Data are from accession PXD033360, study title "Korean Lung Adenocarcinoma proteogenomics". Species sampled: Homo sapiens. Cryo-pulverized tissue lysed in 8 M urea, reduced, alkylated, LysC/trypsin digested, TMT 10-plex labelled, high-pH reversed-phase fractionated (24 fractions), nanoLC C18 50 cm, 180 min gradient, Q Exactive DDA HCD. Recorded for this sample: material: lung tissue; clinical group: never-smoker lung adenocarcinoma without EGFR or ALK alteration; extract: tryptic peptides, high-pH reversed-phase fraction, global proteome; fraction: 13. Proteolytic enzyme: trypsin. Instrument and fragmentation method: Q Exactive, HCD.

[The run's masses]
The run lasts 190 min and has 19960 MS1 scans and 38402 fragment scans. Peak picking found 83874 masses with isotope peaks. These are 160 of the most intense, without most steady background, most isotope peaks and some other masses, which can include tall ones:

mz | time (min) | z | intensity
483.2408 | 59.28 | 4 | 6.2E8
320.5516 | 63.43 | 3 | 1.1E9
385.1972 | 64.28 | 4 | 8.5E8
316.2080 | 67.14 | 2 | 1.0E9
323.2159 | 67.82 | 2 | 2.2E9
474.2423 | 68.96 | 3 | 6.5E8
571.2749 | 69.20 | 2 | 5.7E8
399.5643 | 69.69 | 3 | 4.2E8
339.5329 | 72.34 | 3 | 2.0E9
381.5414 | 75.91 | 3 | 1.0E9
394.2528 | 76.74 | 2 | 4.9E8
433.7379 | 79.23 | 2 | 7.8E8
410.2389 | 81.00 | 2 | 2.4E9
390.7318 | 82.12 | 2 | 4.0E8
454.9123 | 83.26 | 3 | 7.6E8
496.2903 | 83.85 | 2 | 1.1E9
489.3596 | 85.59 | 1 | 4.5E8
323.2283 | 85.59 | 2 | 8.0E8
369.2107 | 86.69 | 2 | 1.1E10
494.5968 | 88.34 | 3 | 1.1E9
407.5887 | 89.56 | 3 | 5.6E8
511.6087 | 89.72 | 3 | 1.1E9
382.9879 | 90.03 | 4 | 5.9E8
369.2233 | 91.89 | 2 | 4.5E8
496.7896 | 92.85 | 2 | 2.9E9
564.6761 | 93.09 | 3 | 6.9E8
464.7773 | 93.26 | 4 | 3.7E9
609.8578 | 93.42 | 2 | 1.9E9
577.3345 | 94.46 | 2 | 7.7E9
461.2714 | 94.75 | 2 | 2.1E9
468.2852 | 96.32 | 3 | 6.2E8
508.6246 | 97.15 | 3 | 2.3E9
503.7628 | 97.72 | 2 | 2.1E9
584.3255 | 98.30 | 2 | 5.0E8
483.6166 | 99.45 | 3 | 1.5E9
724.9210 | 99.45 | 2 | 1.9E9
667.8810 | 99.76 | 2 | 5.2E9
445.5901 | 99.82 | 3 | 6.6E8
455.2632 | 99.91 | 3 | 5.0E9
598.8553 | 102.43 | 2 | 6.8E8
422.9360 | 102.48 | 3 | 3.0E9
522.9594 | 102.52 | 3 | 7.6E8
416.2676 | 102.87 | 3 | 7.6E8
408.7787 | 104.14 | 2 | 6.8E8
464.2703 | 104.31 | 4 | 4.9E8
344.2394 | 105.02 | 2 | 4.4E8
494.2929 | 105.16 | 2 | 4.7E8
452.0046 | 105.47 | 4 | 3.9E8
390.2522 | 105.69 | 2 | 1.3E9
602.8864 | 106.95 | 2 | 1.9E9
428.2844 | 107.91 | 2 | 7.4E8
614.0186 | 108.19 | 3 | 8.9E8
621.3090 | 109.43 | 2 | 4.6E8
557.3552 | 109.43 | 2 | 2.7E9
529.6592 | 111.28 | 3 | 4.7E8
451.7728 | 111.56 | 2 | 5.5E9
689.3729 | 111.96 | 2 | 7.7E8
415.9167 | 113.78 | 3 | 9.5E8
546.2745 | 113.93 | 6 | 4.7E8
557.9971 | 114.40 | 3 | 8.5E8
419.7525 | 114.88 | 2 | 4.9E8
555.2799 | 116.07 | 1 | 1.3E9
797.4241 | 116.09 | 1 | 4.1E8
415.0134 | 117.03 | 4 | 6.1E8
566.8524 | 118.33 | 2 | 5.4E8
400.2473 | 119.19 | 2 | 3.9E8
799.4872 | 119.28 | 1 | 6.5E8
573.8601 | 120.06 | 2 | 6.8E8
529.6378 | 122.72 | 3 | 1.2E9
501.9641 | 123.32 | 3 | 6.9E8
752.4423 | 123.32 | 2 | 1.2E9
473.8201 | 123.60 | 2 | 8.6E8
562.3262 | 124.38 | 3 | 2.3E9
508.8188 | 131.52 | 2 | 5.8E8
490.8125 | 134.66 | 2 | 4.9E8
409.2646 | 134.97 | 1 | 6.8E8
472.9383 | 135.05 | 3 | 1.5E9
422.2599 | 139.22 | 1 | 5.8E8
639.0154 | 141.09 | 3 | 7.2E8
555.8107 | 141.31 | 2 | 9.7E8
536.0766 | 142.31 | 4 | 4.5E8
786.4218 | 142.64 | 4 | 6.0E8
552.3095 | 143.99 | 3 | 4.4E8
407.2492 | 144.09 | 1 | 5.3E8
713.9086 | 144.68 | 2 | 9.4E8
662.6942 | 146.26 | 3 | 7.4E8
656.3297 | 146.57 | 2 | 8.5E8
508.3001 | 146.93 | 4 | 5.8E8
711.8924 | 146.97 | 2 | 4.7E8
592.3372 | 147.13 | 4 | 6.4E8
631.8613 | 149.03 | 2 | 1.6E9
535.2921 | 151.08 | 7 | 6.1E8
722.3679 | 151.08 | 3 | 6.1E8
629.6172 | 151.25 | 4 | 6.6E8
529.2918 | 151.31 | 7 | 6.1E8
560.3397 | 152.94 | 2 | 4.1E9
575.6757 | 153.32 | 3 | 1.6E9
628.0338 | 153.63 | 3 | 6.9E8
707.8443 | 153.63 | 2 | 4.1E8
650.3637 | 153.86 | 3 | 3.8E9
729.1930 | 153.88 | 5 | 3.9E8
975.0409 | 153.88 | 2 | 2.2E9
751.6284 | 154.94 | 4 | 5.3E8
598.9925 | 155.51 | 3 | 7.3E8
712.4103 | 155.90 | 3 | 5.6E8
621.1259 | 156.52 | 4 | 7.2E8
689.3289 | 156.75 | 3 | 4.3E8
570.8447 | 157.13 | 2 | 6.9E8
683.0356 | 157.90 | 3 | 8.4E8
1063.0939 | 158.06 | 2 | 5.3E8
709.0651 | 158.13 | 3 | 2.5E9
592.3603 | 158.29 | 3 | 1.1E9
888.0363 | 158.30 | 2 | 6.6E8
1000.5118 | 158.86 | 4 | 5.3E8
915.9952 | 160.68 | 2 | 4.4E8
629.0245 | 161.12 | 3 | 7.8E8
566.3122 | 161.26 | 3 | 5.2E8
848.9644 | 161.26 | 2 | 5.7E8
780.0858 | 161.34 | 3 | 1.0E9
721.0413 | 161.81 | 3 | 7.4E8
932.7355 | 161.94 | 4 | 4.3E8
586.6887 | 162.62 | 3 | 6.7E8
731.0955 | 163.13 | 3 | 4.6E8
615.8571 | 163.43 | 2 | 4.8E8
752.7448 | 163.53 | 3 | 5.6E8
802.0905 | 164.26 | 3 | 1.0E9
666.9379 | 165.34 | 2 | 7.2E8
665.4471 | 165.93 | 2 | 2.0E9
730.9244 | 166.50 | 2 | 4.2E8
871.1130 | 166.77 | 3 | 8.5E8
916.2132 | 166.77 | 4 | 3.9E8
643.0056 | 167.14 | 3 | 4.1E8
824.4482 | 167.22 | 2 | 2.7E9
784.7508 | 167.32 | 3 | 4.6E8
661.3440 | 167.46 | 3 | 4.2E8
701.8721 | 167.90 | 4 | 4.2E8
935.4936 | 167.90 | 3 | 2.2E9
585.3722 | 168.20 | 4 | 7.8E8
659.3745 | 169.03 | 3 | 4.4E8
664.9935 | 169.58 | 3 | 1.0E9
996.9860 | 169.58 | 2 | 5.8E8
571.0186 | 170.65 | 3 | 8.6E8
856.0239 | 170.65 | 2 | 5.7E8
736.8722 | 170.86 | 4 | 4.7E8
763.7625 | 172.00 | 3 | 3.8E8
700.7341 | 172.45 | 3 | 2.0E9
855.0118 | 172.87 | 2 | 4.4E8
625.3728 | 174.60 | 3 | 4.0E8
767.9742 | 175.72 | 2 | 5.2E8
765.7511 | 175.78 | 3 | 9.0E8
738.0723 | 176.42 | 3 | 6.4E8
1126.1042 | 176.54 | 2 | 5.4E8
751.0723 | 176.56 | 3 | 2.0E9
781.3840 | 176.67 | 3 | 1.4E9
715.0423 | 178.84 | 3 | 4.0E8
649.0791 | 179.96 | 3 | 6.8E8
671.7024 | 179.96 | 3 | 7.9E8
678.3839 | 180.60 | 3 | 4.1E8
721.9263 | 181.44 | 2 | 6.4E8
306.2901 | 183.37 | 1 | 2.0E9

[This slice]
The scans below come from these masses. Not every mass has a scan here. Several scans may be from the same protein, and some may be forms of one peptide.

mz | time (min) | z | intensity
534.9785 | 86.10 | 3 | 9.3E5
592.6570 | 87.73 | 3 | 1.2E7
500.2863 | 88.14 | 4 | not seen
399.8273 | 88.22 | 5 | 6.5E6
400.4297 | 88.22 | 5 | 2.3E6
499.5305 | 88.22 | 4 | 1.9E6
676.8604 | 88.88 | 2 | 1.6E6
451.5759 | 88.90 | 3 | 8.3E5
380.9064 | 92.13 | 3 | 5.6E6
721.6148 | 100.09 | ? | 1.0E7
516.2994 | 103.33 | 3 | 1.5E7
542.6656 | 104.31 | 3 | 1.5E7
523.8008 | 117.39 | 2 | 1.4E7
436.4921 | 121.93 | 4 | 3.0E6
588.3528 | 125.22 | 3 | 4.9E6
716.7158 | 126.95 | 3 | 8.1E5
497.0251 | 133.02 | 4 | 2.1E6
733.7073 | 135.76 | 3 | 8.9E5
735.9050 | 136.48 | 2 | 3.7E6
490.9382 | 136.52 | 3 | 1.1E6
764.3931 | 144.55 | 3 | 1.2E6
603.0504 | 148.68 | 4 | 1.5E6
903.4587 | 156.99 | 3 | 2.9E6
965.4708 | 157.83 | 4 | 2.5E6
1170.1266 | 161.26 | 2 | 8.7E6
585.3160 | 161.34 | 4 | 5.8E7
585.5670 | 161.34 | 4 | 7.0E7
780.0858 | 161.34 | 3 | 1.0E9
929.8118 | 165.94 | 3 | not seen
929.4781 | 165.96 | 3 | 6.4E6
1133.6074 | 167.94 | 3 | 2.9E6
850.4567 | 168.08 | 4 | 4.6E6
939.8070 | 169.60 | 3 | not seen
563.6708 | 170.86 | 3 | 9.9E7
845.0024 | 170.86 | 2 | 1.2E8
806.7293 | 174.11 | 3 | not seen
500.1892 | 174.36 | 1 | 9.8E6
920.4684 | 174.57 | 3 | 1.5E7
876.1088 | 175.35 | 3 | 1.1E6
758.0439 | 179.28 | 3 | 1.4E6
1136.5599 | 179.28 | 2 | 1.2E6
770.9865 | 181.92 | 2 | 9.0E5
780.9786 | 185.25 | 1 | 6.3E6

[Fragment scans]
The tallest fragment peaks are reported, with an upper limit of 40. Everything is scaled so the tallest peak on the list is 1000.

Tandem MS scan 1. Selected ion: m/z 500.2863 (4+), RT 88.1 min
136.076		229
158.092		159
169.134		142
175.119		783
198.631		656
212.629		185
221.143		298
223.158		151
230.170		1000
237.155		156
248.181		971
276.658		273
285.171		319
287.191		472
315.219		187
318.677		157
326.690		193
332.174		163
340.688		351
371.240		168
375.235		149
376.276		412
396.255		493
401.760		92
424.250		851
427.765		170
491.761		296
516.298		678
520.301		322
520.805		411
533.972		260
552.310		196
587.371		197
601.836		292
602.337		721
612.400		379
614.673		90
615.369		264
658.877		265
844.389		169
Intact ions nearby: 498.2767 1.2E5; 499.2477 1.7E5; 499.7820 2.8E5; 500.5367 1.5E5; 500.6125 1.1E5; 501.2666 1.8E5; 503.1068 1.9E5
Candidate peptides: {"[TMT6plex]-GHQQLYWSHPRK[TMT6plex] at M+3": "almost certain, 99%"}
From: Small ribosomal subunit protein uS14 (RPS29, P62273)
Ion assignments: 136.076 Imm-Y, 212.629 b2²⁺, 230.170 tag ion, 276.658 b3²⁺, 287.191 b1, 315.219 y3²⁺, 332.174 b4-NH3²⁺, 340.688 b4²⁺, 375.235 y4-NH3²⁺, 376.276 y1, 396.255 a2, 424.250 b2, 520.301 y6²⁺, 520.805 y6²⁺ 13C, 552.310 b3, 601.836 y7²⁺, 602.337 y7²⁺ 13C, 612.400 y3-NH3

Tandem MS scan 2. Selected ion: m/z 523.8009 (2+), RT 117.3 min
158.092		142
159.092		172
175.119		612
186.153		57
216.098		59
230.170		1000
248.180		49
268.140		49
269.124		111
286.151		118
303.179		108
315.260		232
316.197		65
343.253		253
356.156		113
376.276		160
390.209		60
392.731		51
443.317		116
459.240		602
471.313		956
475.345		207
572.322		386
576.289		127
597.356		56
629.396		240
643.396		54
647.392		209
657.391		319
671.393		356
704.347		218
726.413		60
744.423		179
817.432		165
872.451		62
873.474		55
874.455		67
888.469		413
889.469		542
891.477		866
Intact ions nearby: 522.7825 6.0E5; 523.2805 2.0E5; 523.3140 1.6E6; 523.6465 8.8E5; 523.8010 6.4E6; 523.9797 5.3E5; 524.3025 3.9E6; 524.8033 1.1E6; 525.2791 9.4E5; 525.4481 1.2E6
Candidate peptides: {"[TMT6plex]-AGLWSQR": "highly likely, 85%"}
From: E1A-binding protein p400 (EP400, Q96L91)
Ion assignments: 158.092 y1-NH3, 159.092 Imm-W, 175.119 y1, 230.170 tag ion, 286.151 y2-NH3, 303.179 y2, 390.209 y3, 443.317 a3, 471.313 b3, 576.289 y4, 629.396 a4, 657.391 b4, 726.413 b5-H2O, 744.423 b5

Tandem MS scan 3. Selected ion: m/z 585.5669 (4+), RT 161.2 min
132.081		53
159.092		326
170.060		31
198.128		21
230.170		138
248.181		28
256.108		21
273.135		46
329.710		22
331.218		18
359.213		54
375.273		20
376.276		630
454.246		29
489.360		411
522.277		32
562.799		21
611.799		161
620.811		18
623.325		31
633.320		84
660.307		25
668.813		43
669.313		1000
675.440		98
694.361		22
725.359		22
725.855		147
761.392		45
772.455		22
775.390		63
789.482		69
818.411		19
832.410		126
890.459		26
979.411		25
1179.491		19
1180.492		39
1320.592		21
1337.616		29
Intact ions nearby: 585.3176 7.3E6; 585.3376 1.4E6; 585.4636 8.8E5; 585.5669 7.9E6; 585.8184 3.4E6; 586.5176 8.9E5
Candidate peptides: {"[TMT6plex]-EYTAGREADDIVNWLK[TMT6plex] at M+1": "almost certain, 99%"}
From: Protein disulfide-isomerase (P4HB, P07237)
Ion assignments: 159.092 Imm-W, 230.170 tag ion, 329.710 y3-NH3²⁺, 331.218 a1, 359.213 b1, 376.276 y1, 454.246 b6²⁺, 489.360 y2, 522.277 b2, 611.799 b9²⁺, 623.325 b3, 660.307 b10-H2O²⁺, 669.313 b10²⁺, 675.440 y3, 694.361 b4, 725.855 b11²⁺, 772.455 y4-NH3, 775.390 b12²⁺, 789.482 y4, 832.410 b13²⁺, 890.459 b6-NH3, 1320.592 b10-NH3, 1337.616 b10

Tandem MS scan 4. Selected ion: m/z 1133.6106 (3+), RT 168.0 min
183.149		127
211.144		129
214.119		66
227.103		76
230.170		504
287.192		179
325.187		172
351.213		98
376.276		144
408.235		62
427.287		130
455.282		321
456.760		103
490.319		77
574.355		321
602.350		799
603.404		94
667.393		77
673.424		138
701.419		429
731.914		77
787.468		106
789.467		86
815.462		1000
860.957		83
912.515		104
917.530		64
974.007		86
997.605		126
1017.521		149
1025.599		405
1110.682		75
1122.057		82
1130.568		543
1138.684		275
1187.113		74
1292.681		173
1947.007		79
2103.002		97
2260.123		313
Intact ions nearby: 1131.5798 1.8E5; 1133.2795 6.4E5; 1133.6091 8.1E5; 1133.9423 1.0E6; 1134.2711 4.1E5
Candidate peptides: {"[TMT6plex]-GPAFVNPLIPESPEEEELFRQGELNK[TMT6plex] at M+1": "almost certain, 99%"}
From: Acyl-coenzyme A thioesterase 9, mitochondrial (ACOT9, Q9Y305)
Ion assignments: 183.149 PL-CO internal, 211.144 PL internal, 214.119 VN internal, 227.103 PE internal, 230.170 tag ion, 287.192 b1, 325.187 NPL internal, 376.276 y1, 427.287 a3, 455.282 b3, 490.319 y2, 574.355 a4, 602.350 b4, 603.404 y3, 667.393 y9²⁺, 673.424 a5, 701.419 b5, 731.914 y10²⁺, 787.468 a6, 789.467 y5, 815.462 b6, 860.957 y12²⁺, 912.515 b7, 917.530 y6, 974.007 y14²⁺, 997.605 a8, 1017.521 y15²⁺, 1025.599 b8, 1110.682 a9, 1122.057 y17-NH3²⁺, 1130.568 y17²⁺, 1138.684 b9, 1187.113 y18²⁺, 1947.007 y14, 2260.123 y17

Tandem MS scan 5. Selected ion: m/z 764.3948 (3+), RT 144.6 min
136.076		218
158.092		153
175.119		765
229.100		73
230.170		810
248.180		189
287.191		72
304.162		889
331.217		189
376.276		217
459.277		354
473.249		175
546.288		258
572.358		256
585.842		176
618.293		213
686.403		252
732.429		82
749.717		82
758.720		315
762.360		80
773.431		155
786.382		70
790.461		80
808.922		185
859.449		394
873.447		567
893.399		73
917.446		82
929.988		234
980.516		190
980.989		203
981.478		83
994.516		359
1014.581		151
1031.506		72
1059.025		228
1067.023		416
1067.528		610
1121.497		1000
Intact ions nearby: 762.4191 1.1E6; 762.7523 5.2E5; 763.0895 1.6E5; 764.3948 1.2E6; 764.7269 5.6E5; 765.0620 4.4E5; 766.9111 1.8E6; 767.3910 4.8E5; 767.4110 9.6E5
Candidate peptides: {"[TMT6plex]-TQINSQLRPMMSELEER": "almost certain, 99%"}
From: Laminin subunit gamma-2 (LAMC2, Q13753)
Ion assignments: 158.092 y1-NH3, 175.119 y1, 229.100 PM internal, 230.170 tag ion, 304.162 y2, 331.217 b1, 459.277 b2, 546.288 y4, 572.358 b3, 585.842 b8²⁺, 686.403 b4, 758.720 precursor-NH3³⁺, 762.360 y6, 773.431 b5, 808.922 b12²⁺, 873.447 b13²⁺, 893.399 y7, 929.988 b14²⁺, 980.989 y16²⁺, 994.516 b15²⁺, 1014.581 b7, 1059.025 b16²⁺, 1121.497 y9

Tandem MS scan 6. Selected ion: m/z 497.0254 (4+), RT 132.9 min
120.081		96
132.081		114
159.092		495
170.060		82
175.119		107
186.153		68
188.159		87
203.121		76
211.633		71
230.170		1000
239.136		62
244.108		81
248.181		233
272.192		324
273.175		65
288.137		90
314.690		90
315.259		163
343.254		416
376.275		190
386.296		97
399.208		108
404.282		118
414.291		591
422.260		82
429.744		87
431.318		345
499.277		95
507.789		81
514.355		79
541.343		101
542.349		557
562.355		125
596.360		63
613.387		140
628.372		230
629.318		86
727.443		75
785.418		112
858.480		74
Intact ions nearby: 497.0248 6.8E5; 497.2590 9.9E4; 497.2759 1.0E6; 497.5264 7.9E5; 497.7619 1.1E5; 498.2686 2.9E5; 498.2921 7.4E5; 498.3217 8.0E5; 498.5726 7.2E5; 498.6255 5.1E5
Candidate peptides: no confident match

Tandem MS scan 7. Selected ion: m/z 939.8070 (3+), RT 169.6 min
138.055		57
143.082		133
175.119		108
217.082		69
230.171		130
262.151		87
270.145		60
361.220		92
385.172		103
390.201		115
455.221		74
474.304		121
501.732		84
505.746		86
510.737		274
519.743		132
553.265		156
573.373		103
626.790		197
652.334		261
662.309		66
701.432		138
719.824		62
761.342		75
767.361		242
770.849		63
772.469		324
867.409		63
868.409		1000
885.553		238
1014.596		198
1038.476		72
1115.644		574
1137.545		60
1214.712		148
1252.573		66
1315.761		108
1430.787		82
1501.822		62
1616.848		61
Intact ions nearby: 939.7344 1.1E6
Candidate peptides: {"[TMT6plex]-C[Carbamidomethyl]YVDM[Oxidation]STVDADTVTELAQVIVSR": "highly likely, 90%"}
From: Cytokine-like nuclear factor N-PAC (GLYR1, Q49A26)
Ion assignments: 175.119 y1, 217.082 DT internal, 230.171 tag ion, 262.151 y2, 361.220 y3, 390.201 b1, 474.304 y4, 553.265 b2, 573.373 y5, 652.334 b3, 701.432 y6, 767.361 b4, 772.469 y7, 885.553 y8, 1014.596 y9, 1038.476 b7-CH4SO, 1115.644 y10, 1137.545 b8-CH4SO, 1214.712 y11, 1252.573 b9-CH4SO, 1315.761 y12, 1430.787 y13, 1501.822 y14, 1616.848 y15

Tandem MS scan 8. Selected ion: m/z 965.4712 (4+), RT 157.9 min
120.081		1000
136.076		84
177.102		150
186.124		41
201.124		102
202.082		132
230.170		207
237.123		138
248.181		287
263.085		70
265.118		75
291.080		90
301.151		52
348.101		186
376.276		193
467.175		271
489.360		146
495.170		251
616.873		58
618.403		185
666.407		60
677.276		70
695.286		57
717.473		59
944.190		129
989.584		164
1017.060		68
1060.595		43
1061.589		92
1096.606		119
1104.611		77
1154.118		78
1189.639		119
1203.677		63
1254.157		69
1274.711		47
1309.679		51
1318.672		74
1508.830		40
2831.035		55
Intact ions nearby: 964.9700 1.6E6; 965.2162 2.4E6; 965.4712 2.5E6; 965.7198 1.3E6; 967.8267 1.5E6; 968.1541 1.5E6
Candidate peptides: {"[TMT6plex]-C[Carbamidomethyl]FGFVTYSNVEEADAAMAASPHAVDGNTVELK[TMT6plex]": "highly likely, 90%"}
From: Heterogeneous nuclear ribonucleoprotein A0 (HNRNPA0, Q13151)
Ion assignments: 120.081 Imm-F, 136.076 Imm-Y, 230.170 tag ion, 301.151 SNV internal, 376.276 y1, 489.360 y2, 618.403 y3, 717.473 y4, 989.584 y7, 1104.611 y8, 1203.677 y9, 1274.711 y10, 1508.830 y12

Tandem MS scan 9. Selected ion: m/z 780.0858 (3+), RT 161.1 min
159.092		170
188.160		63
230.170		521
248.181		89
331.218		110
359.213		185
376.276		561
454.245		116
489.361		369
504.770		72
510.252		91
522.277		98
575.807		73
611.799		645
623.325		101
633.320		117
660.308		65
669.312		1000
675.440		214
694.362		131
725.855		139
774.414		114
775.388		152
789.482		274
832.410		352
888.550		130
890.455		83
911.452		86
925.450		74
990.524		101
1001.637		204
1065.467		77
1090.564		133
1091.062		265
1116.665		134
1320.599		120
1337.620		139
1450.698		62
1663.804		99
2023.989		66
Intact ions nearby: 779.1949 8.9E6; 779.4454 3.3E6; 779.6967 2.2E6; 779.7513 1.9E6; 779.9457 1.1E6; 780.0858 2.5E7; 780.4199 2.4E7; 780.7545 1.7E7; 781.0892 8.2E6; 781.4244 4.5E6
Candidate peptides: {"[TMT6plex]-EYTAGREADDIVNWLK[TMT6plex]": "almost certain, 99%"}
From: Protein disulfide-isomerase (P4HB, P07237)
Ion assignments: 159.092 Imm-W, 230.170 tag ion, 331.218 a1, 359.213 b1, 376.276 y1, 454.245 b6²⁺, 489.361 y2, 510.252 b7-NH3²⁺, 522.277 b2, 611.799 b9²⁺, 623.325 b3, 660.308 b10-H2O²⁺, 669.312 b10²⁺, 675.440 y3, 694.362 b4, 725.855 b11²⁺, 774.414 precursor-NH3³⁺, 775.388 b12²⁺, 789.482 y4, 832.410 b13²⁺, 888.550 y5, 890.455 b6-NH3, 925.450 b14²⁺, 990.524 y15²⁺, 1001.637 y6, 1116.665 y7, 1320.599 b10-NH3, 1337.620 b10, 1450.698 b11, 1663.804 b13

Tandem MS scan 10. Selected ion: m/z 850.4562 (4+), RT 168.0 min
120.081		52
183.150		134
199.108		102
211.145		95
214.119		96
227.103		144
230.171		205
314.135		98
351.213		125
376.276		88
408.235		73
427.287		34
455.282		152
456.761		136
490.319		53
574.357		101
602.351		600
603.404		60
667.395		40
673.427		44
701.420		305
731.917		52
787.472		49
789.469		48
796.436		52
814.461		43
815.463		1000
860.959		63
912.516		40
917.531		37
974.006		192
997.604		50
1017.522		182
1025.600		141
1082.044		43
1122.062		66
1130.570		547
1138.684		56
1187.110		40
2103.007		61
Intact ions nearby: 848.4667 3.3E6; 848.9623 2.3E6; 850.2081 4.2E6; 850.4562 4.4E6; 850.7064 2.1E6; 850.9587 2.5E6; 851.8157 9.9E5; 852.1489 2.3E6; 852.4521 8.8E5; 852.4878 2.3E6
Candidate peptides: {"[TMT6plex]-GPAFVNPLIPESPEEEELFRQGELNK[TMT6plex] at M+1": "almost certain, 99%"}
From: Acyl-coenzyme A thioesterase 9, mitochondrial (ACOT9, Q9Y305)
Ion assignments: 120.081 Imm-F, 183.150 PL-CO internal, 199.108 PE-CO internal, 211.145 PL internal, 214.119 VN internal, 227.103 PE internal, 230.171 tag ion, 314.135 PES internal, 376.276 y1, 427.287 a3, 455.282 b3, 490.319 y2, 574.357 a4, 602.351 b4, 603.404 y3, 667.395 y9²⁺, 673.427 a5, 701.420 b5, 731.917 y10²⁺, 787.472 a6, 789.469 y5, 796.436 y11²⁺, 815.463 b6, 860.959 y12²⁺, 912.516 b7, 917.531 y6, 974.006 y14²⁺, 997.604 a8, 1017.522 y15²⁺, 1025.600 b8, 1082.044 y16²⁺, 1122.062 y17-NH3²⁺, 1130.570 y17²⁺, 1138.684 b9, 1187.110 y18²⁺

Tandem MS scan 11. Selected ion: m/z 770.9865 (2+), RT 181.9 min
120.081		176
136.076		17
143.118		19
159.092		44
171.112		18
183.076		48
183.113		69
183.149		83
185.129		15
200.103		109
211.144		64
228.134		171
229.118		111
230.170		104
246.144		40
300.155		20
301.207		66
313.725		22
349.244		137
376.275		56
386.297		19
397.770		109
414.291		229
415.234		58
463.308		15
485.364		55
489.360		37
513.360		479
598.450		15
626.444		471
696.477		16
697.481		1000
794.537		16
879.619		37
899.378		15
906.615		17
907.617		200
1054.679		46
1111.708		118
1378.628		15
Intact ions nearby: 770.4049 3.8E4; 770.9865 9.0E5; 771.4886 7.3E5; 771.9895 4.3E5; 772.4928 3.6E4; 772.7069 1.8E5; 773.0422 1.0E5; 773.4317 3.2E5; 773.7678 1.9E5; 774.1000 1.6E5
Candidate peptides: {"[TMT6plex]-ALVIAPLFGIAQV": "almost certain, 99%"}
From: Mitochondrial glutamate carrier 1 (SLC25A22, Q9H936)
Ion assignments: 120.081 Imm-F, 143.118 GI-CO internal, 171.112 GI internal, 183.149 PL-CO internal, 185.129 IA internal, 200.103 AQ internal, 211.144 PL internal, 228.134 y2-H2O, 229.118 y2-NH3, 230.170 tag ion, 246.144 y2, 300.155 y3-NH3, 301.207 b1, 386.297 a2, 414.291 b2, 415.234 PLFG internal, 485.364 a3, 513.360 b3, 598.450 a4, 626.444 b4, 697.481 b5, 794.537 b6, 879.619 a7, 907.617 b7, 1054.679 b8, 1111.708 b9

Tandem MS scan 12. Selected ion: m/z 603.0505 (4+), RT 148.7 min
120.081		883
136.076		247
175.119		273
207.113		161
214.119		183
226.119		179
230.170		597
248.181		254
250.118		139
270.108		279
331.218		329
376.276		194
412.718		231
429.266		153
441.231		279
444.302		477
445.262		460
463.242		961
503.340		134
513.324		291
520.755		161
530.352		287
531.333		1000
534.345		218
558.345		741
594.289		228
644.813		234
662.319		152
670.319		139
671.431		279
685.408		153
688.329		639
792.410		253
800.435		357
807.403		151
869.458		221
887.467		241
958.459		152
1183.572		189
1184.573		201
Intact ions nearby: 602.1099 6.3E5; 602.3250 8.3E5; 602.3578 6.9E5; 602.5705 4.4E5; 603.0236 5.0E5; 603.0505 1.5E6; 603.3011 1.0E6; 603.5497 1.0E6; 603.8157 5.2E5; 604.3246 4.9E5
Candidate peptides: unassigned

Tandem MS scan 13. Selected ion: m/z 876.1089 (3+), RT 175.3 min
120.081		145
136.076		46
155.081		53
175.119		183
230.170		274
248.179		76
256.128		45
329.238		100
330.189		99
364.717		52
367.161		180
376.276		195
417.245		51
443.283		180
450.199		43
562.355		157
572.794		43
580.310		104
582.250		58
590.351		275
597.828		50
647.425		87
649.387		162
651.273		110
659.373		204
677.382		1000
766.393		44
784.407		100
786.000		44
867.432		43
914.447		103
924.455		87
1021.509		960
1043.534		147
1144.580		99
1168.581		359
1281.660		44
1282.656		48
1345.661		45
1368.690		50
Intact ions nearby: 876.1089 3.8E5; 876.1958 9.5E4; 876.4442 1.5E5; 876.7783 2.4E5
Candidate peptides: {"[TMT6plex]-VNFSPPGDTNSLFPGTWYLER": "almost certain, 99%"}
From: Hydroxymethylglutaryl-CoA synthase, mitochondrial (HMGCS2, P54868)
Ion assignments: 120.081 Imm-F, 136.076 Imm-Y, 155.081 PG internal, 175.119 y1, 230.170 tag ion, 256.128 PGT internal, 329.238 b1, 367.161 PPGD internal, 417.245 y3, 443.283 b2, 562.355 a3, 580.310 y4, 582.250 PPGDTN internal, 590.351 b3, 649.387 a4, 659.373 b4-H2O, 677.382 b4, 766.393 y5, 867.432 y6, 924.455 y7, 1021.509 y8, 1043.534 b8, 1144.580 b9, 1168.581 y9, 1281.660 y10, 1282.656 y10 13C, 1345.661 b11, 1368.690 y11

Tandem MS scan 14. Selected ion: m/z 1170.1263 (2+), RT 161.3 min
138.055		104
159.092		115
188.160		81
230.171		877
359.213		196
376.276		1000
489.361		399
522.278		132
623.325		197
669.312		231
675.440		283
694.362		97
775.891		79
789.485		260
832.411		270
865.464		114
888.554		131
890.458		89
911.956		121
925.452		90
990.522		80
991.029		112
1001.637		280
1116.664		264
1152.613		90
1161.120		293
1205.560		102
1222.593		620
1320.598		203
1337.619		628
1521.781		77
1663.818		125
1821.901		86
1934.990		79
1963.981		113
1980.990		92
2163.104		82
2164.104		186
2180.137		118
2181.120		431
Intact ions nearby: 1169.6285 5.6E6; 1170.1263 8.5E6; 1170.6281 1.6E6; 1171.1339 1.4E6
Candidate peptides: {"[TMT6plex]-EYTAGREADDIVNWLK[TMT6plex] at M+1": "almost certain, 99%"}
From: Protein disulfide-isomerase (P4HB, P07237)
Ion assignments: 159.092 Imm-W, 230.171 tag ion, 359.213 b1, 376.276 y1, 489.361 y2, 522.278 b2, 623.325 b3, 669.312 b10²⁺, 675.440 y3, 694.362 b4, 789.485 y4, 832.411 b13²⁺, 888.554 y5, 890.458 b6-NH3, 925.452 b14²⁺, 990.522 y15²⁺, 991.029 y15²⁺ 13C, 1001.637 y6, 1116.664 y7, 1161.120 precursor-NH3²⁺, 1205.560 b9-NH3, 1222.593 b9, 1320.598 b10-NH3, 1337.619 b10, 1663.818 b13

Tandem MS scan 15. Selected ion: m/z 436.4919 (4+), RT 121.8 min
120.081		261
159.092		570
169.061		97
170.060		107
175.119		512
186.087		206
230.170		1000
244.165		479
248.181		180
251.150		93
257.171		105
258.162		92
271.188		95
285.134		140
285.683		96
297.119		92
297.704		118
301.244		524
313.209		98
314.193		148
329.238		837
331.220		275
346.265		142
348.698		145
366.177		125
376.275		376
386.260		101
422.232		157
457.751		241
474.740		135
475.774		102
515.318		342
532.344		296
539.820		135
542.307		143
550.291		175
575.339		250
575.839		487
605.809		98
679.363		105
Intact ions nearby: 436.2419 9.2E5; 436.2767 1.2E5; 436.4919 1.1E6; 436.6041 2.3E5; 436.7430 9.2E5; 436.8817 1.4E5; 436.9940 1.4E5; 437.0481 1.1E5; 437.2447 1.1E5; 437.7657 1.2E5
Candidate peptides: {"[TMT6plex]-VWQGQAFHLDRR at M+1": "almost certain, 99%"}
From: Inner nuclear membrane protein Man1 (LEMD3, Q9Y2U8)
Ion assignments: 120.081 Imm-F, 159.092 Imm-W, 175.119 y1, 186.087 QG internal, 230.170 tag ion, 251.150 HL internal, 285.134 FH internal, 301.244 a1, 313.209 y2-H2O, 314.193 y2-NH3, 329.238 b1, 331.220 y2, 348.698 y5²⁺, 366.177 HLD internal, 422.232 y6²⁺, 457.751 y7²⁺, 515.318 b2, 542.307 y4-NH3, 550.291 y9²⁺, 605.809 y10-NH3²⁺, 679.363 y5-NH3

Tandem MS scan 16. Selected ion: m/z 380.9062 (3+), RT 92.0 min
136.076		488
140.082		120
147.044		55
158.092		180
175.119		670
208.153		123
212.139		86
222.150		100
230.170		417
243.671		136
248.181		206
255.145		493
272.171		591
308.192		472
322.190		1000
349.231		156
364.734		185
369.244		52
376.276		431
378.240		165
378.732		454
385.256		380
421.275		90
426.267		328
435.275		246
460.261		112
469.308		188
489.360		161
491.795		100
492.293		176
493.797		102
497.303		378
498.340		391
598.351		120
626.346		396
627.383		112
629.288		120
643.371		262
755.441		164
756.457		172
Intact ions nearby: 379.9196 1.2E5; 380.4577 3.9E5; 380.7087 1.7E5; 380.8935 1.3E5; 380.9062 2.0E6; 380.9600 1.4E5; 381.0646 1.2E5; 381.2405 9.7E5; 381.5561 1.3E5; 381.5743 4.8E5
Candidate peptides: {"[TMT6plex]-RGAEILPR": "almost certain, 99%"}
From: Unconventional myosin-VI (MYO6, Q9UM54)
Ion assignments: 158.092 y1-NH3, 175.119 y1, 222.150 b2²⁺, 230.170 tag ion, 255.145 y2-NH3, 272.171 y2, 322.190 b4²⁺, 378.732 b5²⁺, 385.256 y3, 426.267 b2-NH3, 435.275 b6²⁺, 497.303 b3-NH3, 498.340 y4, 626.346 b4-NH3, 627.383 y5, 643.371 b4, 755.441 y7, 756.457 b5

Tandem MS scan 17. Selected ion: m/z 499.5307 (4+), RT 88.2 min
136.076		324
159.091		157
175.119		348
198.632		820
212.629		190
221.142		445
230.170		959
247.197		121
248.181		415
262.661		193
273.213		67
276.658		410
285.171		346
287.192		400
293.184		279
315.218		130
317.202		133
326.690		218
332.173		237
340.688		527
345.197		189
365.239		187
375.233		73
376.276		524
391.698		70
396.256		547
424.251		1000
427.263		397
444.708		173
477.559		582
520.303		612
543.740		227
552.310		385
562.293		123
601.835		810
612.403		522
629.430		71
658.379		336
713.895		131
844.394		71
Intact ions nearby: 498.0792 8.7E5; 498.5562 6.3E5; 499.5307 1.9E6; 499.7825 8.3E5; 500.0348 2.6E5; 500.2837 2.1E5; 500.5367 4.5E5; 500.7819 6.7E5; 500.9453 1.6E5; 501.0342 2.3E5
Candidate peptides: {"[TMT6plex]-GHQQLYWSHPRK[TMT6plex]": "almost certain, 99%"}
From: Small ribosomal subunit protein uS14 (RPS29, P62273)
Ion assignments: 136.076 Imm-Y, 159.091 Imm-W, 212.629 b2²⁺, 230.170 tag ion, 276.658 b3²⁺, 287.192 b1, 315.218 y3²⁺, 332.173 b4-NH3²⁺, 340.688 b4²⁺, 375.233 y4-NH3²⁺, 376.276 y1, 396.256 a2, 424.251 b2, 427.263 y5²⁺, 520.303 y6²⁺, 552.310 b3, 601.835 y7²⁺, 612.403 y3-NH3, 629.430 y3, 658.379 y8²⁺, 713.895 y9-NH3²⁺

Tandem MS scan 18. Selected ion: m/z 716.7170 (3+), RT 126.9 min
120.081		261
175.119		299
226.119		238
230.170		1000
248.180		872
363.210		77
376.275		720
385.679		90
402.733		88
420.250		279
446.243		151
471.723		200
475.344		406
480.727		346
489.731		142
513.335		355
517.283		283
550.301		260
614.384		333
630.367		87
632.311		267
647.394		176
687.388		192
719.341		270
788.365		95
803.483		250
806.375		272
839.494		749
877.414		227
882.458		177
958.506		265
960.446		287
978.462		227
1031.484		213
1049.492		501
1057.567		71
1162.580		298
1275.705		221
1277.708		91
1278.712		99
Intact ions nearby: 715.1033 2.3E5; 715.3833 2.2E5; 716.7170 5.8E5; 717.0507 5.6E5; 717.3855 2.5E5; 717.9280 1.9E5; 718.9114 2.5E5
Candidate peptides: {"[TMT6plex]-TEGDSSATALFPQTHK[TMT6plex]": "almost certain, 99%"}
From: Ankyrin-2 (ANK2, Q01484)
Ion assignments: 120.081 Imm-F, 226.119 PQ internal, 230.170 tag ion, 363.210 y4-NH3²⁺, 376.275 y1, 420.250 y5²⁺, 513.335 y2, 517.283 b3, 614.384 y3, 632.311 b4, 719.341 b5, 788.365 b6-H2O, 806.375 b6, 839.494 y5, 877.414 b7, 960.446 b8-H2O, 978.462 b8, 1031.484 b9-H2O, 1049.492 b9, 1162.580 b10

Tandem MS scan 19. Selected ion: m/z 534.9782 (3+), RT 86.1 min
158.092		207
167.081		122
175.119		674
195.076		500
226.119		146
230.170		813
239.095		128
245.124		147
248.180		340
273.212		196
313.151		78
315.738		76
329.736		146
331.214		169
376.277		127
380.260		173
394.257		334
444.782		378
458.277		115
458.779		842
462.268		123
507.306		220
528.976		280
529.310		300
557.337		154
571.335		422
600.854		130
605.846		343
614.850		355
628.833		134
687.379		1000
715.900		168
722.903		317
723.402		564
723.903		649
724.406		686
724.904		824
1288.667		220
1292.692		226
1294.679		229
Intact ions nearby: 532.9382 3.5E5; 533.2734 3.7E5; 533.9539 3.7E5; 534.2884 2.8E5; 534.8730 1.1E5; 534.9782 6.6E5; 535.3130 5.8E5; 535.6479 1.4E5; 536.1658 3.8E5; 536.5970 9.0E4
Candidate peptides: {"[TMT6plex]-AK[TMT6plex]EEPQSISR": "almost certain, 99%"}
From: Lipid droplet assembly factor 1 (LDAF1, Q96B96)
Ion assignments: 158.092 y1-NH3, 175.119 y1, 226.119 PQ internal, 230.170 tag ion, 245.124 y2-NH3, 273.212 a1, 313.151 PQS internal, 329.736 b2²⁺, 394.257 b3²⁺, 458.779 b4²⁺, 462.268 y4, 507.306 b5²⁺, 528.976 precursor-H2O³⁺, 529.310 precursor-H2O³⁺ 13C, 571.335 b6²⁺, 605.846 b7-H2O²⁺, 614.850 b7²⁺, 687.379 y6

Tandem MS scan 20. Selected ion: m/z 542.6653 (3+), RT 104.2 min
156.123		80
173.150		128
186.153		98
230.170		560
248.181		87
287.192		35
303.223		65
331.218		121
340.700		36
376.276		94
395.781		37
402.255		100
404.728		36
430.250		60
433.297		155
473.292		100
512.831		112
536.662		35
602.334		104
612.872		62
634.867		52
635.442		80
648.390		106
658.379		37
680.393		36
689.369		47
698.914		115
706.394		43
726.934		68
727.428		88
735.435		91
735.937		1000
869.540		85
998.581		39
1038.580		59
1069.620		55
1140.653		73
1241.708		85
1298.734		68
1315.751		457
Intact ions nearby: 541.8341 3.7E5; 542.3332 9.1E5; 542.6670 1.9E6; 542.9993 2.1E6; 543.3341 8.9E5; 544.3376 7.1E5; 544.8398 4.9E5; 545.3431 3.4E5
Candidate peptides: {"[TMT6plex]-TAAESFK[TMT6plex]GK[TMT6plex]": "almost certain, 99%"}
From: Protein disulfide-isomerase (P4HB, P07237)
Ion assignments: 230.170 tag ion, 303.223 a1, 331.218 b1, 376.276 y1, 395.781 y3²⁺, 402.255 b2, 433.297 y2, 473.292 b3, 512.831 y5²⁺, 536.662 precursor-H2O³⁺, 602.334 b4, 612.872 y7²⁺, 648.390 y8²⁺, 689.369 b5

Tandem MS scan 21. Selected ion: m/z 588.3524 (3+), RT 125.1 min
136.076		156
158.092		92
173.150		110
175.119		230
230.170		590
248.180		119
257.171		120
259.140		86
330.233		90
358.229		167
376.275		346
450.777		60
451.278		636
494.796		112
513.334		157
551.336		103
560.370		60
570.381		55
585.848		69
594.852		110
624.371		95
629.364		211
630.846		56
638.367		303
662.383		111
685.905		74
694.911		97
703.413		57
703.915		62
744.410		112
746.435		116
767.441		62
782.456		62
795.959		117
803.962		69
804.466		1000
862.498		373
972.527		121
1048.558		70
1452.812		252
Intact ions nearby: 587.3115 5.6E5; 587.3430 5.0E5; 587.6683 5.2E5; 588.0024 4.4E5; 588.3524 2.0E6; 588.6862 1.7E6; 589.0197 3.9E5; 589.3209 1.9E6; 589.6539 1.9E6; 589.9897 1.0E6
Candidate peptides: {"[TMT6plex]-QK[TMT6plex]ADSLSSLVTR": "almost certain, 99%"}
From: Laminin subunit gamma-2 (LAMC2, Q13753)
Ion assignments: 158.092 y1-NH3, 175.119 y1, 230.170 tag ion, 259.140 y2-NH3, 330.233 a1, 358.229 b1, 451.278 b4²⁺, 494.796 b5²⁺, 551.336 b6²⁺, 585.848 b7-H2O²⁺, 594.852 b7²⁺, 629.364 b8-H2O²⁺, 638.367 b8²⁺, 662.383 y6, 685.905 b9-H2O²⁺, 694.911 b9²⁺, 703.413 y11²⁺, 703.915 y11²⁺ 13C, 862.498 y8, 1048.558 y10

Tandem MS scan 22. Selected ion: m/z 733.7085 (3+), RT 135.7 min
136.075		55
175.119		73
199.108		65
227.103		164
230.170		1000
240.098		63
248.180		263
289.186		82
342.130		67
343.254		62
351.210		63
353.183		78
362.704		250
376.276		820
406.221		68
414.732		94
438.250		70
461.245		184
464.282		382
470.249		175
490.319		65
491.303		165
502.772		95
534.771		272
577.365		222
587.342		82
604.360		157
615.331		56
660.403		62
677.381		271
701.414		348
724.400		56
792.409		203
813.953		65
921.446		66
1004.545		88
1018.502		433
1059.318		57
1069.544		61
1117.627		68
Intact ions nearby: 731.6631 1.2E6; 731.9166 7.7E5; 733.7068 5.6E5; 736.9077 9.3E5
Candidate peptides: {"[TMT6plex]-PHLM[Oxidation]SQELPEDWDK[TMT6plex]": "almost certain, 99%"}
From: Protein disulfide-isomerase (P4HB, P07237)
Ion assignments: 199.108 PE-CO internal, 227.103 PE internal, 230.170 tag ion, 289.186 b3²⁺, 342.130 PED internal, 362.704 b4²⁺, 376.276 y1, 406.221 b5²⁺, 461.245 b6-H2O²⁺, 464.282 b2, 470.249 b6²⁺, 491.303 y2, 534.771 b7²⁺, 577.365 b3, 660.403 b4-CH4SO, 677.381 y3, 724.400 b4, 792.409 y4, 921.446 y5, 1018.502 y6

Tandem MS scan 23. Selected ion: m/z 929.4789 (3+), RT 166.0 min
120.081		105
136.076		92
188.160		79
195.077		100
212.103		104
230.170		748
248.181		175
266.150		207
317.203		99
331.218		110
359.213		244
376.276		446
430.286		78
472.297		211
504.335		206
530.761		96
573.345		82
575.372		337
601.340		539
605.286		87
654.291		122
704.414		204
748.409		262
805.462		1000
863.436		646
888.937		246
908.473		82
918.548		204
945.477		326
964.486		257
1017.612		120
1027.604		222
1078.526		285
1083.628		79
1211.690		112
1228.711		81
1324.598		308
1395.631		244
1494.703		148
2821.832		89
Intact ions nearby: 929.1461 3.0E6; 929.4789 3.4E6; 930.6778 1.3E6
Candidate peptides: {"[TMT6plex]-ELEFDTNMDAVQM[Oxidation]VITEAQK[TMT6plex]": "highly likely, 90%"}
From: Laminin subunit gamma-2 (LAMC2, Q13753)
Ion assignments: 120.081 Imm-F, 230.170 tag ion, 331.218 a1, 359.213 b1, 376.276 y1, 472.297 b2, 504.335 y2, 573.345 a3, 575.372 y3, 601.340 b3, 704.414 y4, 748.409 b4, 805.462 y5, 863.436 b5, 918.548 y6, 964.486 b6, 1017.612 y7, 1078.526 b7, 1228.711 y9-CH4SO, 1324.598 b9, 1395.631 b10, 1494.703 b11

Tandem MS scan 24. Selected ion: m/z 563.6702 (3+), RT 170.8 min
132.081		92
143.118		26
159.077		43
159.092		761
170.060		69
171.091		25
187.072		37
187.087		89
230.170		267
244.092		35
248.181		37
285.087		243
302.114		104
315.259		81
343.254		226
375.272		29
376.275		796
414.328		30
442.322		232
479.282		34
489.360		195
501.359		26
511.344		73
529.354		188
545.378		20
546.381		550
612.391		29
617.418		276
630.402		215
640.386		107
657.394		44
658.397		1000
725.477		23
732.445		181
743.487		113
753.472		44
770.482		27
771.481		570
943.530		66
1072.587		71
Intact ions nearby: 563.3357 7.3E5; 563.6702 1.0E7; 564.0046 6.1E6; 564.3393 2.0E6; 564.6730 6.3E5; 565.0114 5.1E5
Candidate peptides: {"[TMT6plex]-LVSELWDAGIK[TMT6plex]": "almost certain, 99%"}
From: Histidine--tRNA ligase, cytoplasmic (HARS1, P12081)
Ion assignments: 159.077 DA-CO internal, 159.092 Imm-W, 187.072 DA internal, 230.170 tag ion, 244.092 DAG internal, 302.114 WD internal, 315.259 a1, 343.254 b1, 376.275 y1, 414.328 a2, 442.322 b2, 489.360 y2, 501.359 a3, 511.344 b3-H2O, 529.354 b3, 546.381 y3, 617.418 y4, 630.402 a4, 640.386 b4-H2O, 658.397 b4, 732.445 y5, 743.487 a5, 753.472 b5-H2O, 771.481 b5, 1072.587 b7

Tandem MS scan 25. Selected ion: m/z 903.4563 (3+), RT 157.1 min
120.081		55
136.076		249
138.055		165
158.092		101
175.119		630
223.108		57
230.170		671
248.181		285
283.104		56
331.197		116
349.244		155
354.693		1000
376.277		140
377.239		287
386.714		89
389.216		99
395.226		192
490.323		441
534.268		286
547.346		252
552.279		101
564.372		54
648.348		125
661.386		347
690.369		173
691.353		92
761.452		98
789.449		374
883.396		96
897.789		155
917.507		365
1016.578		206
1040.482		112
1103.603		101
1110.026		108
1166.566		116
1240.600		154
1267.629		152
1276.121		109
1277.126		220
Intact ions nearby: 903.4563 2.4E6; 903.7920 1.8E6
Candidate peptides: {"[TMT6plex]-FLGNQQVSYGQSLSFDYRVDR": "almost certain, 99%"}
From: Laminin subunit gamma-2 (LAMC2, Q13753)
Ion assignments: 120.081 Imm-F, 136.076 Imm-Y, 158.092 y1-NH3, 175.119 y1, 230.170 tag ion, 349.244 a1, 354.693 y5²⁺, 377.239 b1, 389.216 y3, 490.323 b2, 534.268 DYRV internal, 547.346 b3, 661.386 b4, 690.369 y5-H2O, 691.353 y5-NH3, 761.452 a5, 789.449 b5, 897.789 precursor-NH3³⁺, 917.507 b6, 1016.578 b7, 1040.482 y8-NH3, 1103.603 b8, 1110.026 y19²⁺, 1166.566 y20²⁺, 1240.600 y10-NH3, 1267.629 b20²⁺

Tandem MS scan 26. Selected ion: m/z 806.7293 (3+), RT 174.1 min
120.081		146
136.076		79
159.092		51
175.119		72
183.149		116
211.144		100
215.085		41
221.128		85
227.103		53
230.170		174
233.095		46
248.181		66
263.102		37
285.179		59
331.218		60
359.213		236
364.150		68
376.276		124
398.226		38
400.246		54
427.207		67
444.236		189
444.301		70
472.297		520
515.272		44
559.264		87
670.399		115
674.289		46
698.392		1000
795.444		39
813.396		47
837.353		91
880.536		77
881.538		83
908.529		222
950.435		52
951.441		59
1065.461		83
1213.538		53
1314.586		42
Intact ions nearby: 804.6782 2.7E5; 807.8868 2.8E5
Candidate peptides: {"[TMT6plex]-ELPEPLMTFDLYDDWM[Oxidation]R at M+2": "less likely, 25%", "[TMT6plex]-ELPEPLM[Oxidation]TFDLYDDWMR at M+2": "less likely, 20%"}
These differ only in where the modification sits.
From: Bargin (BARGIN, Q6ZT62) (or a close relative), if the peptide is right
Ion assignments (best match): 120.081 Imm-F, 136.076 Imm-Y, 159.092 Imm-W, 175.119 y1, 183.149 LP-CO internal, 211.144 LP internal, 215.085 MT-H2O internal, 227.103 PE internal, 230.170 tag ion, 233.095 MT internal, 263.102 FD internal, 331.218 a1, 359.213 b1, 364.150 TFD internal, 444.236 y3-CH4SO, 444.301 a2, 472.297 b2, 559.264 y4-CH4SO, 670.399 a4, 674.289 y5-CH4SO, 698.392 b4, 795.444 b5, 837.353 y6-CH4SO, 880.536 a6, 881.538 a6 13C, 908.529 b6, 950.435 y7-CH4SO, 951.441 y7-CH4SO 13C, 1065.461 y8-CH4SO

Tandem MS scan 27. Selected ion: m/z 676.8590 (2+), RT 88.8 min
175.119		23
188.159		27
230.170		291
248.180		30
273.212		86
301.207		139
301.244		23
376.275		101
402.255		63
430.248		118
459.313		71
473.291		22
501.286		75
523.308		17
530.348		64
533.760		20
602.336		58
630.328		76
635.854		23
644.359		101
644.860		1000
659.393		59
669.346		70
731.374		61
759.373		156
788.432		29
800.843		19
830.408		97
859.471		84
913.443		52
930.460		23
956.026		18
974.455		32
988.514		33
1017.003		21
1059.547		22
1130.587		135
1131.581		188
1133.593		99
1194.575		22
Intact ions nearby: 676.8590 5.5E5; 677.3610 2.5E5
Candidate peptides: {"[TMT6plex]-AEAEEAM[Oxidation]K[TMT6plex]": "almost certain, 99%"}
From: Laminin subunit gamma-2 (LAMC2, Q13753)
Ion assignments: 230.170 tag ion, 273.212 a1, 301.207 b1, 376.275 y1, 402.255 a2, 430.248 b2, 459.313 y2-CH4SO, 473.291 a3, 501.286 b3, 523.308 y2, 530.348 y3-CH4SO, 602.336 a4, 630.328 b4, 644.860 precursor-CH4SO²⁺, 659.393 y4-CH4SO, 731.374 a5, 759.373 b5, 788.432 y5-CH4SO, 830.408 b6, 859.471 y6-CH4SO, 913.443 b7-CH4SO, 988.514 y7-CH4SO

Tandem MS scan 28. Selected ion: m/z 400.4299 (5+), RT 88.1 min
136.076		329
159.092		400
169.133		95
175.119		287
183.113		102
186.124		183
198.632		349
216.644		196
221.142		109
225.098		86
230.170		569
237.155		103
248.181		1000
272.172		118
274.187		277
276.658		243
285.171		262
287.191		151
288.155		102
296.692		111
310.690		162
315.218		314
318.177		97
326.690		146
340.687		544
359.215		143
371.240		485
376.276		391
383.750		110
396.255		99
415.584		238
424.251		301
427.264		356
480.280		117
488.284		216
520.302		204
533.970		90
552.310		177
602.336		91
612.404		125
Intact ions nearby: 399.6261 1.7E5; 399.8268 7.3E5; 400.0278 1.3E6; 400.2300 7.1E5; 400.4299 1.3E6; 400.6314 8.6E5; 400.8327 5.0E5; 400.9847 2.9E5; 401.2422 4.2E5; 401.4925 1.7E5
Candidate peptides: {"[TMT6plex]-GHQQLYWSHPRK[TMT6plex] at M+3": "almost certain, 99%"}
From: Small ribosomal subunit protein uS14 (RPS29, P62273)
Ion assignments: 136.076 Imm-Y, 159.092 Imm-W, 230.170 tag ion, 276.658 b3²⁺, 287.191 b1, 315.218 y3²⁺, 340.687 b4²⁺, 376.276 y1, 383.750 y4²⁺, 396.255 a2, 424.251 b2, 427.264 y5²⁺, 520.302 y6²⁺, 552.310 b3, 612.404 y3-NH3

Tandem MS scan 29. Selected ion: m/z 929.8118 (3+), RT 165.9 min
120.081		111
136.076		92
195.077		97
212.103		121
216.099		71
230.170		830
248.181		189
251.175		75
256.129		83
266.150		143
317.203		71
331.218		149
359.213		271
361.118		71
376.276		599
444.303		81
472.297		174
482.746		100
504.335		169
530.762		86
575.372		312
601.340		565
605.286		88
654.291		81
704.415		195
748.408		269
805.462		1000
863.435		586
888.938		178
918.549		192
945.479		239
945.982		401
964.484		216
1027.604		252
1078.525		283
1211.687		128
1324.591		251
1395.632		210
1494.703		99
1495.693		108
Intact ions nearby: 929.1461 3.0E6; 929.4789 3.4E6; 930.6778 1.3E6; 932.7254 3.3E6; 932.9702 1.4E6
Candidate peptides: {"[TMT6plex]-ELEFDTNMDAVQM[Oxidation]VITEAQK[TMT6plex] at M+1": "highly likely, 90%"}
From: Laminin subunit gamma-2 (LAMC2, Q13753)
Ion assignments: 120.081 Imm-F, 216.099 TN internal, 230.170 tag ion, 331.218 a1, 359.213 b1, 361.118 NMD internal, 376.276 y1, 444.303 a2, 472.297 b2, 504.335 y2, 575.372 y3, 601.340 b3, 704.415 y4, 748.408 b4, 805.462 y5, 863.435 b5, 918.549 y6, 964.484 b6, 1078.525 b7, 1324.591 b9, 1395.632 b10, 1494.703 b11

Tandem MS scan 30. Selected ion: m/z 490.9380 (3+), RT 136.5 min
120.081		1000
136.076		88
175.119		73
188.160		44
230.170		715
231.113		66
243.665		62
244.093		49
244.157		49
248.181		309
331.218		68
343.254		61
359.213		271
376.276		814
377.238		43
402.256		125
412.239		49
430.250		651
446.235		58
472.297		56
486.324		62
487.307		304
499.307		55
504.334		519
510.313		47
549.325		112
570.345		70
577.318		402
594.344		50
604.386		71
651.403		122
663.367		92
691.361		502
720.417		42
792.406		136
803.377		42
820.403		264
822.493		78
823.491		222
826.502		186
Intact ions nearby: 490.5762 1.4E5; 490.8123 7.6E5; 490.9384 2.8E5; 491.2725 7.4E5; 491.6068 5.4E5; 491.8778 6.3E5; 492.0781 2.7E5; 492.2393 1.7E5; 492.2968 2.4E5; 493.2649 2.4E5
Candidate peptides: {"[TMT6plex]-EAFNEFQK[TMT6plex]": "almost certain, 99%"}
From: Phosphorylase b kinase regulatory subunit beta (PHKB, Q93100)
Ion assignments: 120.081 Imm-F, 230.170 tag ion, 244.093 NE internal, 244.157 y2-NH3²⁺, 331.218 a1, 359.213 b1, 376.276 y1, 402.256 a2, 412.239 b2-H2O, 430.250 b2, 486.324 y2-H2O, 487.307 y2-NH3, 504.334 y2, 549.325 a3, 577.318 b3, 651.403 y3, 663.367 a4, 691.361 b4, 792.406 a5, 803.377 b5-NH3, 820.403 b5

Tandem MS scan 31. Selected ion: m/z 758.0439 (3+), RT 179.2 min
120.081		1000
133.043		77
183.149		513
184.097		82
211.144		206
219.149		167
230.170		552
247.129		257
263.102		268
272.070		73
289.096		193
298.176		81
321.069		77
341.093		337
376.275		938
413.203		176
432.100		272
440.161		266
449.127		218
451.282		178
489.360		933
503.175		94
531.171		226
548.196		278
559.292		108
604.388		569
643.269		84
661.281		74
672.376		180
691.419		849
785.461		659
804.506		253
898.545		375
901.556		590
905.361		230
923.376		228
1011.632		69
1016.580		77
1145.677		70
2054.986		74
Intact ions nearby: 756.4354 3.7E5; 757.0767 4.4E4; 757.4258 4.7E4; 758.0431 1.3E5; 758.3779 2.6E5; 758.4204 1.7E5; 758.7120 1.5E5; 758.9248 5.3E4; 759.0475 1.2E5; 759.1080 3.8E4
Candidate peptides: {"QC[Carbamidomethyl]C[Carbamidomethyl]VLFDFVSDPLSDLK[TMT6plex]": "almost certain, 99%"}
From: Serine/threonine-protein phosphatase 2A 56 kDa regulatory subunit delta isoform (PPP2R5D, Q14738) (or a close relative)
Ion assignments: 120.081 Imm-F, 133.043 Imm-C(cam), 183.149 PL-CO internal, 211.144 PL internal, 230.170 tag ion, 263.102 FD internal, 272.070 b2-NH3, 289.096 b2, 298.176 PLS internal, 321.069 C[Carbamidomethyl]C[Carbamidomethyl] internal, 376.275 y1, 413.203 SDPL internal, 432.100 b3-NH3, 449.127 b3, 451.282 y6²⁺, 489.360 y2, 531.171 b4-NH3, 548.196 b4, 604.388 y3, 643.269 b5-H2O, 661.281 b5, 691.419 y4, 804.506 y5, 901.556 y6, 905.361 b7-H2O, 923.376 b7, 1016.580 y7

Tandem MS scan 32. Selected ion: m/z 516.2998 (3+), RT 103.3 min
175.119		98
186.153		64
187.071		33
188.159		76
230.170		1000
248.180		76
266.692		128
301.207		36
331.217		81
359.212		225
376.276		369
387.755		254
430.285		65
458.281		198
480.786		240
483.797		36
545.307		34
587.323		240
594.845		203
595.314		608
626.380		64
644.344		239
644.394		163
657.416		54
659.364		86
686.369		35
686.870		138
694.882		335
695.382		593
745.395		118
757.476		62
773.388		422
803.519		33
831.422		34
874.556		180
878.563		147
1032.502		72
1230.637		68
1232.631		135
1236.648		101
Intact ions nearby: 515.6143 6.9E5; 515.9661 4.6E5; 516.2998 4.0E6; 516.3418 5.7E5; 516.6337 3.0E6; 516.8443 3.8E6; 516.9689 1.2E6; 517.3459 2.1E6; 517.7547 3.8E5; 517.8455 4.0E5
Candidate peptides: {"[TMT6plex]-EVEGELERK[TMT6plex]": "almost certain, 99%"}
From: Laminin subunit gamma-2 (LAMC2, Q13753)
Ion assignments: 187.071 EG internal, 230.170 tag ion, 266.692 y2²⁺, 331.217 y3²⁺, 359.212 b1, 376.276 y1, 387.755 y4²⁺, 430.285 a2, 458.281 b2, 480.786 y6²⁺, 545.307 y7²⁺, 587.323 b3, 594.845 y8²⁺, 644.344 b4, 644.394 y3-NH3, 745.395 a5, 757.476 y4-NH3, 773.388 b5

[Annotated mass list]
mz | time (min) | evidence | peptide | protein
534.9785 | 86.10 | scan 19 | [TMT6plex]-AK[TMT6plex]EEPQSISR | LDAF1
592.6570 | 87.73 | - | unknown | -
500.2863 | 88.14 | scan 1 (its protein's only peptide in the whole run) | [TMT6plex]-GHQQLYWSHPRK[TMT6plex] at M+3 | RPS29 (rests on one peptide)
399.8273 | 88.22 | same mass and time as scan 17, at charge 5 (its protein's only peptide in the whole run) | [TMT6plex]-GHQQLYWSHPRK[TMT6plex] | RPS29 (rests on one peptide)
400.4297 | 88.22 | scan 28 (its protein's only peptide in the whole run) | [TMT6plex]-GHQQLYWSHPRK[TMT6plex] at M+3 | RPS29 (rests on one peptide)
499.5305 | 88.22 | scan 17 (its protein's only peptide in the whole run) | [TMT6plex]-GHQQLYWSHPRK[TMT6plex] | RPS29 (rests on one peptide)
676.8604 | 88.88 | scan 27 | [TMT6plex]-AEAEEAM[Oxidation]K[TMT6plex] | LAMC2
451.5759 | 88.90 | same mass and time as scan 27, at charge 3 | [TMT6plex]-AEAEEAM[Oxidation]K[TMT6plex] | LAMC2
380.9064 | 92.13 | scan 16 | [TMT6plex]-RGAEILPR | MYO6
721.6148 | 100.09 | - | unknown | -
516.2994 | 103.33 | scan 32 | [TMT6plex]-EVEGELERK[TMT6plex] | LAMC2
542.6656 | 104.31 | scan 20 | [TMT6plex]-TAAESFK[TMT6plex]GK[TMT6plex] | P4HB
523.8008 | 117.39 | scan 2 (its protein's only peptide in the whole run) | [TMT6plex]-AGLWSQR | EP400 (rests on one peptide)
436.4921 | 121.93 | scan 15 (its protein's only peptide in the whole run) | [TMT6plex]-VWQGQAFHLDRR at M+1 | LEMD3 (rests on one peptide)
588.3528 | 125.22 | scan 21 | [TMT6plex]-QK[TMT6plex]ADSLSSLVTR | LAMC2
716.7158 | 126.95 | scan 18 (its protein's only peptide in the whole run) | [TMT6plex]-TEGDSSATALFPQTHK[TMT6plex] | ANK2 (rests on one peptide)
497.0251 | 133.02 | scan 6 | unknown | -
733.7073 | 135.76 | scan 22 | [TMT6plex]-PHLM[Oxidation]SQELPEDWDK[TMT6plex] | P4HB
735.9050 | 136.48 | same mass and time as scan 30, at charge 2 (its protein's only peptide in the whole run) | [TMT6plex]-EAFNEFQK[TMT6plex] | PHKB (rests on one peptide)
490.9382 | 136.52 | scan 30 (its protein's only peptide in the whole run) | [TMT6plex]-EAFNEFQK[TMT6plex] | PHKB (rests on one peptide)
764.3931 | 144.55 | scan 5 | [TMT6plex]-TQINSQLRPMMSELEER | LAMC2
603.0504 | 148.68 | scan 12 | unknown | -
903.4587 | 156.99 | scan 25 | [TMT6plex]-FLGNQQVSYGQSLSFDYRVDR | LAMC2
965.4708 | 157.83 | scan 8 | [TMT6plex]-C[Carbamidomethyl]FGFVTYSNVEEADAAMAASPHAVDGNTVELK[TMT6plex] | HNRNPA0
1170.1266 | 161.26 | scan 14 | [TMT6plex]-EYTAGREADDIVNWLK[TMT6plex] at M+1 | P4HB
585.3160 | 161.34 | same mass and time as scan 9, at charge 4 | [TMT6plex]-EYTAGREADDIVNWLK[TMT6plex] | P4HB
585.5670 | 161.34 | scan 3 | [TMT6plex]-EYTAGREADDIVNWLK[TMT6plex] at M+1 | P4HB
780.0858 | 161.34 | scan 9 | [TMT6plex]-EYTAGREADDIVNWLK[TMT6plex] | P4HB
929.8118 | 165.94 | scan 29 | [TMT6plex]-ELEFDTNMDAVQM[Oxidation]VITEAQK[TMT6plex] at M+1 | LAMC2
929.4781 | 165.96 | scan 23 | [TMT6plex]-ELEFDTNMDAVQM[Oxidation]VITEAQK[TMT6plex] | LAMC2
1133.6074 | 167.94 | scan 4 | [TMT6plex]-GPAFVNPLIPESPEEEELFRQGELNK[TMT6plex] at M+1 | ACOT9
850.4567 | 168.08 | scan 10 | [TMT6plex]-GPAFVNPLIPESPEEEELFRQGELNK[TMT6plex] at M+1 | ACOT9
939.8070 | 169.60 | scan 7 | [TMT6plex]-C[Carbamidomethyl]YVDM[Oxidation]STVDADTVTELAQVIVSR | GLYR1
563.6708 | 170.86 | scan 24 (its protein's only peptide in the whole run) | [TMT6plex]-LVSELWDAGIK[TMT6plex] | HARS1 (rests on one peptide)
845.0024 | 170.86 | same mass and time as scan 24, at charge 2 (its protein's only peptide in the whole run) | [TMT6plex]-LVSELWDAGIK[TMT6plex] | HARS1 (rests on one peptide)
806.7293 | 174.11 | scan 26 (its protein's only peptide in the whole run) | [TMT6plex]-ELPEPLMTFDLYDDWM[Oxidation]R at M+2 (only a guess) | BARGIN (or a close relative), if the peptide is right (rests on one peptide)
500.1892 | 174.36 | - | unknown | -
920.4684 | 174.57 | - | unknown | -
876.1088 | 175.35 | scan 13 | [TMT6plex]-VNFSPPGDTNSLFPGTWYLER | HMGCS2
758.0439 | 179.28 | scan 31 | QC[Carbamidomethyl]C[Carbamidomethyl]VLFDFVSDPLSDLK[TMT6plex] | PPP2R5D (or a close relative)
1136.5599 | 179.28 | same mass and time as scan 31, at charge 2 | QC[Carbamidomethyl]C[Carbamidomethyl]VLFDFVSDPLSDLK[TMT6plex] | PPP2R5D (or a close relative)
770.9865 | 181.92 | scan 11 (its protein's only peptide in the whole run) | [TMT6plex]-ALVIAPLFGIAQV | SLC25A22 (rests on one peptide)
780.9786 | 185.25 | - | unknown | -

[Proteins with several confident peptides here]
- Scans 3, 9, 14, 20 and 22: 3 peptides of Protein disulfide-isomerase (P4HB, P07237). These scans cover residues 115-130, 277-285 and 353-366 of its 508 residues.
- Scans 5, 21, 23, 25, 27, 29 and 32: 6 peptides of Laminin subunit gamma-2 (LAMC2, Q13753). These scans cover residues 257-277, 876-887, 967-974, 1055-1083 and 1132-1148 of its 1193 residues.